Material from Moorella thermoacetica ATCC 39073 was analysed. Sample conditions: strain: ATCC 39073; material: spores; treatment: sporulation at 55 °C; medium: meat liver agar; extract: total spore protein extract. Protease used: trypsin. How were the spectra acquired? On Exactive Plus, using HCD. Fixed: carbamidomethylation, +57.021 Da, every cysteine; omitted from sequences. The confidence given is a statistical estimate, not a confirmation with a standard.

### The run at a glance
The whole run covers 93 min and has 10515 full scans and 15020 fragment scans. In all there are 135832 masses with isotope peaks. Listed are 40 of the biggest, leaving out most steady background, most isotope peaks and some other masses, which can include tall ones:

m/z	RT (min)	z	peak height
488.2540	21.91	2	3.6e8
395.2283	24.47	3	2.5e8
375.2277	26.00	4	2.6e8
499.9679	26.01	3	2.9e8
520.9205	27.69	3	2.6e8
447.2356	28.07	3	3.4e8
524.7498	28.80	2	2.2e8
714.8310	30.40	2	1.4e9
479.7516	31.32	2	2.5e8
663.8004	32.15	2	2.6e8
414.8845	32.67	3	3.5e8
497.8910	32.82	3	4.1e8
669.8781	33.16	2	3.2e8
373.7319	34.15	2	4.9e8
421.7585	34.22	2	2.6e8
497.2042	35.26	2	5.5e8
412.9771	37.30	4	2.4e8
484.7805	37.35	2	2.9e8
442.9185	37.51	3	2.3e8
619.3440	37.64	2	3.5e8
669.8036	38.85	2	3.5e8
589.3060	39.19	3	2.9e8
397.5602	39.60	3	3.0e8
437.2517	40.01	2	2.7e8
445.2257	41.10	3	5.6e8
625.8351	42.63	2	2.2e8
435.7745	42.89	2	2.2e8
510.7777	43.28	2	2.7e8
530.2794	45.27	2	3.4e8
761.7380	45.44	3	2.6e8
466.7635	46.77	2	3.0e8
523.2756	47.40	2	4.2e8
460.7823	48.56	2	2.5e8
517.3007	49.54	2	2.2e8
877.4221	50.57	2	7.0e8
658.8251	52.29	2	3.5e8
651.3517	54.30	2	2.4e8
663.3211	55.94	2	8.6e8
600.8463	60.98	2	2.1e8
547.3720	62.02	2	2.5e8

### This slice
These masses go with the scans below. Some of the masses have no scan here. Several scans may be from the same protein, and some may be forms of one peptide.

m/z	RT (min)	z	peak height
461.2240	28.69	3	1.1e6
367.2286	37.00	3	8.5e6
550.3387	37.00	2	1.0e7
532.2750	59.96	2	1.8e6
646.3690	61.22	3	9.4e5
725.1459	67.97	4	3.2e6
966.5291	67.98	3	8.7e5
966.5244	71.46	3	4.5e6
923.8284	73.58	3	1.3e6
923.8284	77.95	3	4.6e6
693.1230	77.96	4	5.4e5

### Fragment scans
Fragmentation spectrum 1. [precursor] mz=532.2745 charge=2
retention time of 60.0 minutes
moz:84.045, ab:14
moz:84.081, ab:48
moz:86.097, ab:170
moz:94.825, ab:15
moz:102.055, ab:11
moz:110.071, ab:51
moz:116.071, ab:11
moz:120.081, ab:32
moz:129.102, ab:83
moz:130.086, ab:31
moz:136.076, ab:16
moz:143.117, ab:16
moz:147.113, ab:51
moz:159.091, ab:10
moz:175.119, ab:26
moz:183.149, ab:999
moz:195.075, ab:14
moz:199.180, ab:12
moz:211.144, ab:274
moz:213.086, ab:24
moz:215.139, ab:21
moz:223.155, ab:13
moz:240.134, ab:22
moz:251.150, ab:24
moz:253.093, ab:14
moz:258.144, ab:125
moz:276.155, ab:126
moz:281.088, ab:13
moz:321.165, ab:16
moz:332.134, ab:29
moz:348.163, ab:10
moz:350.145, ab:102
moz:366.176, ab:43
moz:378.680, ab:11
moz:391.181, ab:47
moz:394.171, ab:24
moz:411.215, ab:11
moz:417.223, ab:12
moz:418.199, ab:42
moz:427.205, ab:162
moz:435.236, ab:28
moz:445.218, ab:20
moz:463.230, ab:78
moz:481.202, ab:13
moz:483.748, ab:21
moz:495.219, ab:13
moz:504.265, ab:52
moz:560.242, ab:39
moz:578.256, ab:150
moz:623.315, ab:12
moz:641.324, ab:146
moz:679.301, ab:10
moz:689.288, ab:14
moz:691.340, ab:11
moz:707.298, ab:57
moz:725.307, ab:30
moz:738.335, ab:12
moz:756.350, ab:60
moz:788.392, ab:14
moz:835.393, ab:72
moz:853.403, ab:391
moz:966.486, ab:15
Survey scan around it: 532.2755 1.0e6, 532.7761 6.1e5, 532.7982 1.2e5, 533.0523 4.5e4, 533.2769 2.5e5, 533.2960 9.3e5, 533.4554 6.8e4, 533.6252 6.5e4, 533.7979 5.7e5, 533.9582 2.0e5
Possible identities:
* PLPDHIDEK | 0.99
Protein: Bifunctional protein FolD (folD, Q2RIB4)
Fragment assignments: 147.113 (y1) | 276.155 (y2) | 391.181 (y3) | 504.265 (y4) | 641.324 (y5) | 321.165 (y5^2) | 756.350 (y6) | 378.680 (y6^2) | 853.403 (y7) | 427.205 (y7^2) | 966.486 (y8) | 483.748 (y8^2) | 211.144 (b2) | 788.392 (b7) | 129.102 (y1-H2O) | 130.086 (y1-NH3) | 258.144 (y2-H2O) | 623.315 (y5-H2O) | 738.335 (y6-H2O) | 835.393 (y7-H2O) | 418.199 (y7-H2O^2) | 183.149 (a2) | 213.086 (int(PD)) | 223.155 (int(HI-CO)) | 251.150 (int(HI)) | 253.093 (int(DH)) | 350.145 (int(PDH)) | 366.176 (int(DHI)) | 463.230 (int(LPDH)) | 481.202 (int(DHID)) | 495.219 (int(HIDE)) | 578.256 (int(PDHID)) | 707.298 (int(PDHIDE)) | 84.045 (immonium E-H2O) | 84.081 (immonium K-NH3) | 86.097 (immonium L/I) | 102.055 (immonium E) | 110.071 (immonium H)

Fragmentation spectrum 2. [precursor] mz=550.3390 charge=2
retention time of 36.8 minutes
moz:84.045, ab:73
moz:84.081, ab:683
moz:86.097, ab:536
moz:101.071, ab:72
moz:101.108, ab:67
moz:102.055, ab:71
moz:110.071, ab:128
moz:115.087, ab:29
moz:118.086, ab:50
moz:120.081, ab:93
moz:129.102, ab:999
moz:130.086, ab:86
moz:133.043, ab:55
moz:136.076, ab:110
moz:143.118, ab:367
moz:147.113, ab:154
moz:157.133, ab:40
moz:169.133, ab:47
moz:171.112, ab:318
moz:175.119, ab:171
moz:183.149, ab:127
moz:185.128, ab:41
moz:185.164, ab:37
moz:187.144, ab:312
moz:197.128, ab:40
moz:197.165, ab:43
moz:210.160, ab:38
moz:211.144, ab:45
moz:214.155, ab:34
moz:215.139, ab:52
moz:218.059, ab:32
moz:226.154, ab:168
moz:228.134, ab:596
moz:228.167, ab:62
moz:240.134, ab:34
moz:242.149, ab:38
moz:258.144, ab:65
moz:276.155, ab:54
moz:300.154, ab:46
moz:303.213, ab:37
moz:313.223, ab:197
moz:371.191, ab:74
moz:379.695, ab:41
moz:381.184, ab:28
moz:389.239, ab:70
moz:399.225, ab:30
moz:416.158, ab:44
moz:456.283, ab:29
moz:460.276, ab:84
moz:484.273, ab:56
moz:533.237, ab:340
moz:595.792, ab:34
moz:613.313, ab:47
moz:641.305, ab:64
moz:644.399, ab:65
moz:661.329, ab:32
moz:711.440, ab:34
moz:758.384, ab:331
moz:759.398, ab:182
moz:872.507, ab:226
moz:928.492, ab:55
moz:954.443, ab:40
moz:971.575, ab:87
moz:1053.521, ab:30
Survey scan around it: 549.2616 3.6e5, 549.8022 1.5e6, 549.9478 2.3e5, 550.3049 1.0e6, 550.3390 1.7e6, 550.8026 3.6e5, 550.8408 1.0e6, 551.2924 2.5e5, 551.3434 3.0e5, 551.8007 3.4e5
Possible identities:
* KVIDAIALEK | 0.99
Protein: Bifunctional protein FolD (folD, Q2RIB4)
Fragment assignments: 147.113 (y1) | 276.155 (y2) | 389.239 (y3) | 460.276 (y4) | 644.399 (y6) | 872.507 (y8) | 971.575 (y9) | 228.167 (b2) | 456.283 (b4) | 711.440 (b7) | 129.102 (y1-H2O) | 130.086 (y1-NH3) | 258.144 (y2-H2O) | 210.160 (b2-H2O) | 211.144 (b2-NH3) | 101.108 (a1) | 300.154 (int(IDA)) | 371.191 (int(DAIA)) | 399.225 (int(VIDA)) | 84.045 (immonium E-H2O) | 84.081 (immonium K-NH3) | 86.097 (immonium L/I) | 102.055 (immonium E)
Probably mixed in: VAGLPKPTGCV [z=2] - 118.086 (y1) | 171.112 (b2) | 228.134 (b3) | 533.237 (y5) | 661.329 (y6) | 758.384 (y7) | 928.492 (y9)

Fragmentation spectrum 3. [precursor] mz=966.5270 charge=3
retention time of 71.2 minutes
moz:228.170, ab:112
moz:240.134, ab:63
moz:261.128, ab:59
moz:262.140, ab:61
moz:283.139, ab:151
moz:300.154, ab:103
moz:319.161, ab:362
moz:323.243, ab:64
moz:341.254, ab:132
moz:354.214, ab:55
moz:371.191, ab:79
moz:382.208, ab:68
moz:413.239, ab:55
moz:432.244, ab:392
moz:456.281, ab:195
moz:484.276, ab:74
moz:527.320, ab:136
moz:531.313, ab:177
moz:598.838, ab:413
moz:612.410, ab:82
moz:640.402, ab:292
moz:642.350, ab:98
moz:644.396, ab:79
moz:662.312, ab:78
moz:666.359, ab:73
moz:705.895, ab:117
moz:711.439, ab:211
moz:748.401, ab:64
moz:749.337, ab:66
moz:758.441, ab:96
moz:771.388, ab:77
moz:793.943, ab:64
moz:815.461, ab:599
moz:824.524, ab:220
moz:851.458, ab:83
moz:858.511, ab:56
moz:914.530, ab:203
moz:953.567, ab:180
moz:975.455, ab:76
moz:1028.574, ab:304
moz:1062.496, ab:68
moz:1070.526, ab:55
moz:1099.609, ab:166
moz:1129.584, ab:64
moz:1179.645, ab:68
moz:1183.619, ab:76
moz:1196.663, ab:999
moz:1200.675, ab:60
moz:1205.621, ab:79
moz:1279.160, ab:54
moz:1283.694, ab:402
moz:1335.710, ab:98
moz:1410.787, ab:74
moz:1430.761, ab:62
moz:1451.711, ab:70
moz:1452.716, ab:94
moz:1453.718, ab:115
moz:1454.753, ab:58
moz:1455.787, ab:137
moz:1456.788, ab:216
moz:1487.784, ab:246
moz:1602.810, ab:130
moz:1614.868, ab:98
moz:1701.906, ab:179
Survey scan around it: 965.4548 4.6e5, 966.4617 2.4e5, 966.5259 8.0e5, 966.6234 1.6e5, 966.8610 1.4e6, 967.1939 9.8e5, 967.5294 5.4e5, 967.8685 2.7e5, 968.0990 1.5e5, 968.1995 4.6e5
Against scan 2, this peptide measures about 1797.90 Da heavier. Shared peaks include scan 2's b2, b4 and b7.
Possible identities:
* KVIDAIALEKDVDGFSPANVGNLVIGDK | 0.98
Protein: Bifunctional protein FolD (folD, Q2RIB4)
Fragment assignments: 262.140 (y2) | 319.161 (y3) | 432.244 (y4) | 531.313 (y5) | 644.396 (y6) | 758.441 (y7) | 815.461 (y8) | 914.530 (y9) | 1028.574 (y10) | 1099.609 (y11) | 1196.663 (y12) | 1283.694 (y13) | 642.350 (y13^2) | 1430.761 (y14) | 1487.784 (y15) | 1602.810 (y16) | 1129.584 (y22^2) | 1279.160 (y25^2) | 1335.710 (y26^2) | 228.170 (b2) | 341.254 (b3) | 456.281 (b4) | 527.320 (b5) | 640.402 (b6) | 711.439 (b7) | 824.524 (b8) | 953.567 (b9) | 1410.787 (b13) | 705.895 (b13^2) | 1614.868 (b15) | 1701.906 (b16) | 851.458 (b16^2) | 323.243 (b3-H2O) | 612.410 (a6) | 283.139 (int(PAN)) | 300.154 (int(IDA)) | 371.191 (int(DAIA)) | 382.208 (int(PANV)) | 413.239 (int(IDAI))

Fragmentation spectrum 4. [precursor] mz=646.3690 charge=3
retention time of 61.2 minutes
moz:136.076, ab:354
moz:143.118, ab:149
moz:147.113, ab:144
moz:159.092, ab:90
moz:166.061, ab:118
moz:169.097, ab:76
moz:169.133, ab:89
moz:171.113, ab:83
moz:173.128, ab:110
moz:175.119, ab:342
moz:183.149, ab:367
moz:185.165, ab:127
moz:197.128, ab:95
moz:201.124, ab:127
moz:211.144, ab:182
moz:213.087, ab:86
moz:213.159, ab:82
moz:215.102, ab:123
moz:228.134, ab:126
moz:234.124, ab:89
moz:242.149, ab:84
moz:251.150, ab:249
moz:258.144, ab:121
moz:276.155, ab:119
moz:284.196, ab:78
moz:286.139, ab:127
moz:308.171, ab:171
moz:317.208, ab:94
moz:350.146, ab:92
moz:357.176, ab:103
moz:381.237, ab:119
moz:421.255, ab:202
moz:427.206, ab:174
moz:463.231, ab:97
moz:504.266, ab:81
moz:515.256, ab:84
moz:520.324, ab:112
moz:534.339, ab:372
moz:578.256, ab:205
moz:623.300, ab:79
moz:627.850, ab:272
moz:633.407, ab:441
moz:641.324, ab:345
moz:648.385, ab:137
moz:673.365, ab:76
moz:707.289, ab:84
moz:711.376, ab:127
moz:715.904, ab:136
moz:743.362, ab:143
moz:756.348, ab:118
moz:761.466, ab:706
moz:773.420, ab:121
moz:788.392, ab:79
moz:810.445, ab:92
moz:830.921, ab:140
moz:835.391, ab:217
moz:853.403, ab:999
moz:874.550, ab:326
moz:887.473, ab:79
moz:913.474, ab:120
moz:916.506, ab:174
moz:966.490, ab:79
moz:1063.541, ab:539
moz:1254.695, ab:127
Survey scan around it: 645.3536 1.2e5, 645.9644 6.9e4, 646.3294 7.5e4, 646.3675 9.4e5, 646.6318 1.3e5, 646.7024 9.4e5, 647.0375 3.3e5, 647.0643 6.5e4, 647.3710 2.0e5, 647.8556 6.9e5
Relative to scan 1, this peptide measures about 873.55 Da heavier. Shared peaks include that scan's y1, y2, y4, y5, y6, y7, y7^2 and y8.
Possible identities:
* IHGILVQLPLPDHIDEK | 0.99
Protein: Bifunctional protein FolD (folD, Q2RIB4)
Fragment assignments: 147.113 (y1) | 276.155 (y2) | 504.266 (y4) | 641.324 (y5) | 756.348 (y6) | 853.403 (y7) | 427.206 (y7^2) | 966.490 (y8) | 1063.541 (y9) | 251.150 (b2) | 308.171 (b3) | 421.255 (b4) | 534.339 (b5) | 633.407 (b6) | 317.208 (b6^2) | 761.466 (b7) | 381.237 (b7^2) | 874.550 (b8) | 258.144 (y2-H2O) | 835.391 (y7-H2O) | 887.473 (b16-NH3^2) | 143.118 (int(GI-CO)) | 171.113 (int(GI)) | 183.149 (int(LP-CO)) | 185.165 (int(LV-CO)) | 211.144 (int(LP)) | 213.087 (int(PD)) | 213.159 (int(LV)) | 228.134 (int(VQ)) | 242.149 (int(QL)) | 284.196 (int(GIL)) | 350.146 (int(PDH)) | 463.231 (int(LPDH)) | 578.256 (int(PDHID)) | 673.365 (int(PLPDHI))

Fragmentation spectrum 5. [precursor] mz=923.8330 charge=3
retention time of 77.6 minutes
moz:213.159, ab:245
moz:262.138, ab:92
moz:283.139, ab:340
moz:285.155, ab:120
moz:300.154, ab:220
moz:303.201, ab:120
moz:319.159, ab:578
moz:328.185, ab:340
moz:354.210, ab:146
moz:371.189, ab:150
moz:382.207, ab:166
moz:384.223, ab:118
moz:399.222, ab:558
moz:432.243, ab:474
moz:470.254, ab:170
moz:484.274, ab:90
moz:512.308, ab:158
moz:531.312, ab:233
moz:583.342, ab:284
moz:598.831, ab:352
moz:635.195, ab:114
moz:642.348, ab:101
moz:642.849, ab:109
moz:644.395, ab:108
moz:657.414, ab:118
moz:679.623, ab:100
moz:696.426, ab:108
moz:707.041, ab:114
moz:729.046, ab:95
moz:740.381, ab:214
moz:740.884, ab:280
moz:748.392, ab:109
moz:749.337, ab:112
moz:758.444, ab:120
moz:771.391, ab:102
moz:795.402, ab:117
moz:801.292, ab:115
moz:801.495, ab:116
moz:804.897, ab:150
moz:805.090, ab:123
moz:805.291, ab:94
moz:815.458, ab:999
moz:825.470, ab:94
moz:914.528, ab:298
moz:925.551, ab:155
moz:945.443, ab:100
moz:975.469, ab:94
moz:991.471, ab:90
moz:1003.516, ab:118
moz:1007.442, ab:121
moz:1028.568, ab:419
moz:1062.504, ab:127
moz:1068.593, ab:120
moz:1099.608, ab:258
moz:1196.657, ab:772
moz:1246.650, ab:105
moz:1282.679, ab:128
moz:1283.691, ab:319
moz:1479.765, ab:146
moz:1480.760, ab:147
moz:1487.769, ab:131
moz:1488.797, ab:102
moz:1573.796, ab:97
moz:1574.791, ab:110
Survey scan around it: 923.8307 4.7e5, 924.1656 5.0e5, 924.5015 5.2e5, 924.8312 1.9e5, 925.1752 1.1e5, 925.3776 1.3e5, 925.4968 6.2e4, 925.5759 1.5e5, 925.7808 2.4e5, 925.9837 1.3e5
Relative to scan 3, this peptide measures about 128.08 Da lighter. Recurring here: scan 3's y8, y9, y10, y11, y12, y13, y13^2 and y15. Shifted by that mass: scan 3's b6 to 512.308 (b5 here), b7 to 583.342 (b6 here), b8 to 696.426 (b7 here), b9 to 825.470 (b8 here), b13 to 1282.679 (b12 here).
Possible identities:
* VIDAIALEKDVDGFSPANVGNLVIGDK | 0.90
Protein: Bifunctional protein FolD (folD, Q2RIB4)
Fragment assignments: 262.138 (y2) | 319.159 (y3) | 432.243 (y4) | 531.312 (y5) | 644.395 (y6) | 758.444 (y7) | 815.458 (y8) | 914.528 (y9) | 1028.568 (y10) | 1099.608 (y11) | 1196.657 (y12) | 598.831 (y12^2) | 1283.691 (y13) | 642.348 (y13^2) | 1487.769 (y15) | 213.159 (b2) | 328.185 (b3) | 399.222 (b4) | 512.308 (b5) | 583.342 (b6) | 696.426 (b7) | 825.470 (b8) | 1068.593 (b10) | 1282.679 (b12) | 1573.796 (b15) | 283.139 (int(PAN)) | 285.155 (int(ANV)) | 300.154 (int(IDA)) | 371.189 (int(DAIA)) | 382.207 (int(PANV)) | 384.223 (int(VGNL)) | 642.849 (y13^2 13C) | 1574.791 (b15 13C)

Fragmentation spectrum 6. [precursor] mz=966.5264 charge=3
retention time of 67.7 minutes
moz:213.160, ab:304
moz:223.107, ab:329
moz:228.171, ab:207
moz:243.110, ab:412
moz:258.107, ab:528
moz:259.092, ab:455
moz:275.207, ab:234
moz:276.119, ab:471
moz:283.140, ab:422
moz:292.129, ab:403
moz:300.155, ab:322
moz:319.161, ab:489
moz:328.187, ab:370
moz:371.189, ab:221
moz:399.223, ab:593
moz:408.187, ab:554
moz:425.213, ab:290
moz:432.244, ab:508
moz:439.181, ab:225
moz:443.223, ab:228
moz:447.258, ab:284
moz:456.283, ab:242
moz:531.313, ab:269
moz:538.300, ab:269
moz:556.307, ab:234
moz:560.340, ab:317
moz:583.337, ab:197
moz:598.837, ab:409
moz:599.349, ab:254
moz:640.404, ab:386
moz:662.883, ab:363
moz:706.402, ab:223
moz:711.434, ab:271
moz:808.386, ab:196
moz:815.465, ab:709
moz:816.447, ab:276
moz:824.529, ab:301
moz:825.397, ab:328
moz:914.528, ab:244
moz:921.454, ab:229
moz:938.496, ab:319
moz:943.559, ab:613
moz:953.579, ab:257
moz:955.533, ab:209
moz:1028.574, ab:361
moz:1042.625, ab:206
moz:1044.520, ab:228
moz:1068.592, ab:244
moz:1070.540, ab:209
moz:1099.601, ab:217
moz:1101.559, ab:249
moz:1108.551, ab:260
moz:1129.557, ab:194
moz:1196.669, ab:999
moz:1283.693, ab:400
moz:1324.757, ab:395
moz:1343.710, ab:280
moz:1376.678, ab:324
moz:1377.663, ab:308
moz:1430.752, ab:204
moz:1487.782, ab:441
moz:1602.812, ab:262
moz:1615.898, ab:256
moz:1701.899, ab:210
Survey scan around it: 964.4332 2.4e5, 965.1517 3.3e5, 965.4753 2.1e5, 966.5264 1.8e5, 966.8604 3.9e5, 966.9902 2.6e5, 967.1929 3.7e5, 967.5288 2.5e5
Same precursor as scan 3, but 3 min earlier. Shared peaks include scan 3's y8, y9, y10, y11, y13, y14, y15 and y16.
Possible identities:
* KVIDAIALEKDVDGFSPANVGNLVIGDK | 0.98
Protein: Bifunctional protein FolD (folD, Q2RIB4)
Fragment assignments: 319.161 (y3) | 432.244 (y4) | 531.313 (y5) | 815.465 (y8) | 914.528 (y9) | 1028.574 (y10) | 1099.601 (y11) | 1283.693 (y13) | 1430.752 (y14) | 1487.782 (y15) | 1602.812 (y16) | 228.171 (b2) | 456.283 (b4) | 640.404 (b6) | 711.434 (b7) | 824.529 (b8) | 953.579 (b9) | 1196.669 (b11) | 598.837 (b11^2) | 1701.899 (b16) | 399.223 (y8-H2O^2) | 283.140 (int(PAN)) | 292.129 (int(GFS)) | 300.155 (int(IDA)) | 328.187 (int(VID)) | 371.189 (int(DAIA))

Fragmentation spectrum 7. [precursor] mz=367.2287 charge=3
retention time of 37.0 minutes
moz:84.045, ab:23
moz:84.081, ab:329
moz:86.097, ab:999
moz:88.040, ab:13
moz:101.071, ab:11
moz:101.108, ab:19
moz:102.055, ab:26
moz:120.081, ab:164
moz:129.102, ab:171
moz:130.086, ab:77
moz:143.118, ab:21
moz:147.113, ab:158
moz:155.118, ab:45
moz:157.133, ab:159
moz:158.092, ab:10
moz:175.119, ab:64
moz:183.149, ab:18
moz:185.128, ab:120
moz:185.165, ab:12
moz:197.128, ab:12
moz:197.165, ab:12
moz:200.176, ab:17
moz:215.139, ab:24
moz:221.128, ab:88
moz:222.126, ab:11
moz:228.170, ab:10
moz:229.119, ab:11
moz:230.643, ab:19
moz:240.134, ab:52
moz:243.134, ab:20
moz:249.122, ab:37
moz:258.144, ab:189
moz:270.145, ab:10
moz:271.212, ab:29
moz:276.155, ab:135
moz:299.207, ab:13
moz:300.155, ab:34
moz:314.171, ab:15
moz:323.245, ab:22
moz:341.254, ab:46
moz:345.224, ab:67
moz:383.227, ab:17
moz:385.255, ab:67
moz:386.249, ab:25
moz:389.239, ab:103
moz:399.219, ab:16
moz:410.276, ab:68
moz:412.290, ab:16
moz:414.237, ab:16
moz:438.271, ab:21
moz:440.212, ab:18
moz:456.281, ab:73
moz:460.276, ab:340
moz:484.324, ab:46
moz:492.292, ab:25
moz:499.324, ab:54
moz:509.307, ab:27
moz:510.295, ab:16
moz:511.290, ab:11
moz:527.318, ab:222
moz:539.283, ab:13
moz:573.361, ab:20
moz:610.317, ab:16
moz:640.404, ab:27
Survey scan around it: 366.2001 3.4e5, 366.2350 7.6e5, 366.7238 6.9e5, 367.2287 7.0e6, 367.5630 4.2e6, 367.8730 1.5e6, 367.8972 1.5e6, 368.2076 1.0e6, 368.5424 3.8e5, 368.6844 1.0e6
The same neutral mass as scan 2, in a different charge state and at about the same time. Shared peaks include that scan's b2, b4, y1, y2, y3 and y4.
Possible identities:
* KVIDAIALEK | 0.99
Protein: Bifunctional protein FolD (folD, Q2RIB4)
Fragment assignments: 147.113 (y1) | 276.155 (y2) | 389.239 (y3) | 460.276 (y4) | 230.643 (y4^2) | 573.361 (y5) | 228.170 (b2) | 341.254 (b3) | 456.281 (b4) | 527.318 (b5) | 640.404 (b6) | 129.102 (y1-H2O) | 130.086 (y1-NH3) | 258.144 (y2-H2O) | 222.126 (y4-NH3^2) | 323.245 (b3-H2O) | 438.271 (b4-H2O) | 509.307 (b5-H2O) | 510.295 (b5-NH3) | 101.108 (a1) | 200.176 (a2) | 499.324 (a5) | 157.133 (int(AI-CO)) | 185.128 (int(AI)) | 215.139 (int(LE-CO)) | 229.119 (int(ID)) | 243.134 (int(LE)) | 300.155 (int(IDA)) | 314.171 (int(ALE)) | 84.045 (immonium E-H2O) | 84.081 (immonium K-NH3) | 86.097 (immonium L/I) | 88.040 (immonium D) | 102.055 (immonium E)

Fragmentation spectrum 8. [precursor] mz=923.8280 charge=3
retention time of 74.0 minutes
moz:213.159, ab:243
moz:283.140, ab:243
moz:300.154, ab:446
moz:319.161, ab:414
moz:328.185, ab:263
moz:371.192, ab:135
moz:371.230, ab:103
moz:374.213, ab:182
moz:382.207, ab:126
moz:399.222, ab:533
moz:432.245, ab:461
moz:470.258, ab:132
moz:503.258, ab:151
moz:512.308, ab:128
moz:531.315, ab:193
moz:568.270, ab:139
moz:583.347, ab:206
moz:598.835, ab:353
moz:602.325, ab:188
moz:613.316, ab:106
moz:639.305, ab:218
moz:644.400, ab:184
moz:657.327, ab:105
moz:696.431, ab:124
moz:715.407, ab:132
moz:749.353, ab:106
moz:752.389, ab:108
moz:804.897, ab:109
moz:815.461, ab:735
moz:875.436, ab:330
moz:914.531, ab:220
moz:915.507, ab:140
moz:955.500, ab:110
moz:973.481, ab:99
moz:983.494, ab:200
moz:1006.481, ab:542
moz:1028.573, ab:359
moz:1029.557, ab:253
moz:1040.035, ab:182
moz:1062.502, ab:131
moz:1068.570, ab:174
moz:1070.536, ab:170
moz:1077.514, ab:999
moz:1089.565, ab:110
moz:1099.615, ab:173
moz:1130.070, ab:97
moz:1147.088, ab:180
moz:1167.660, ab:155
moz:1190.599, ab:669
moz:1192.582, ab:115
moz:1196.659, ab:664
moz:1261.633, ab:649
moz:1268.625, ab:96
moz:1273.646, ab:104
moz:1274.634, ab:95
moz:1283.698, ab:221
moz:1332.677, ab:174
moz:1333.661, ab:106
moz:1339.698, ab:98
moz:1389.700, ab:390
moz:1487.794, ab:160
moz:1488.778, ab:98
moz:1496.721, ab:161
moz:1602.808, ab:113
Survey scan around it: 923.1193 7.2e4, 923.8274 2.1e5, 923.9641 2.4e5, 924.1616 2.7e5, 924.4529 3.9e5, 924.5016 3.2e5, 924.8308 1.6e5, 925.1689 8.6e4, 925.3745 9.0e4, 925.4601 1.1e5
Same precursor as scan 5, but 4 min earlier. Shared peaks include scan 5's y8, y9, y10, y11, y12, y12^2, y13 and y15.
Possible identities:
* VIDAIALEKDVDGFSPANVGNLVIGDK | 0.99
Protein: Bifunctional protein FolD (folD, Q2RIB4)
Fragment assignments: 319.161 (y3) | 432.245 (y4) | 531.315 (y5) | 644.400 (y6) | 815.461 (y8) | 914.531 (y9) | 1028.573 (y10) | 1099.615 (y11) | 1196.659 (y12) | 598.835 (y12^2) | 1283.698 (y13) | 1487.794 (y15) | 1602.808 (y16) | 213.159 (b2) | 328.185 (b3) | 399.222 (b4) | 512.308 (b5) | 583.347 (b6) | 696.431 (b7) | 1167.660 (b11) | 1339.698 (b13) | 371.230 (a4) | 283.140 (int(PAN)) | 300.154 (int(IDA)) | 371.192 (int(DAIA)) | 382.207 (int(PANV))

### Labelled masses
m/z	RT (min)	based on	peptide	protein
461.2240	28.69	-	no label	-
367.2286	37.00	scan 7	KVIDAIALEK	folD
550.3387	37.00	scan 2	KVIDAIALEK	folD
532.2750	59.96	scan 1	PLPDHIDEK	folD
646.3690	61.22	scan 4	IHGILVQLPLPDHIDEK	folD
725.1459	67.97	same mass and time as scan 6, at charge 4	KVIDAIALEKDVDGFSPANVGNLVIGDK	folD
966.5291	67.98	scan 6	KVIDAIALEKDVDGFSPANVGNLVIGDK	folD
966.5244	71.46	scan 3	KVIDAIALEKDVDGFSPANVGNLVIGDK	folD
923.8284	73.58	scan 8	VIDAIALEKDVDGFSPANVGNLVIGDK	folD
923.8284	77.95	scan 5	VIDAIALEKDVDGFSPANVGNLVIGDK	folD
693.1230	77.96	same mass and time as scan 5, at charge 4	VIDAIALEKDVDGFSPANVGNLVIGDK	folD

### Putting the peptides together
- Scans 1, 2, 3, 4, 5, 6, 7 and 8: 5 peptides of Bifunctional protein FolD (folD, Q2RIB4). These scans cover residues 91-135 of its 280 residues.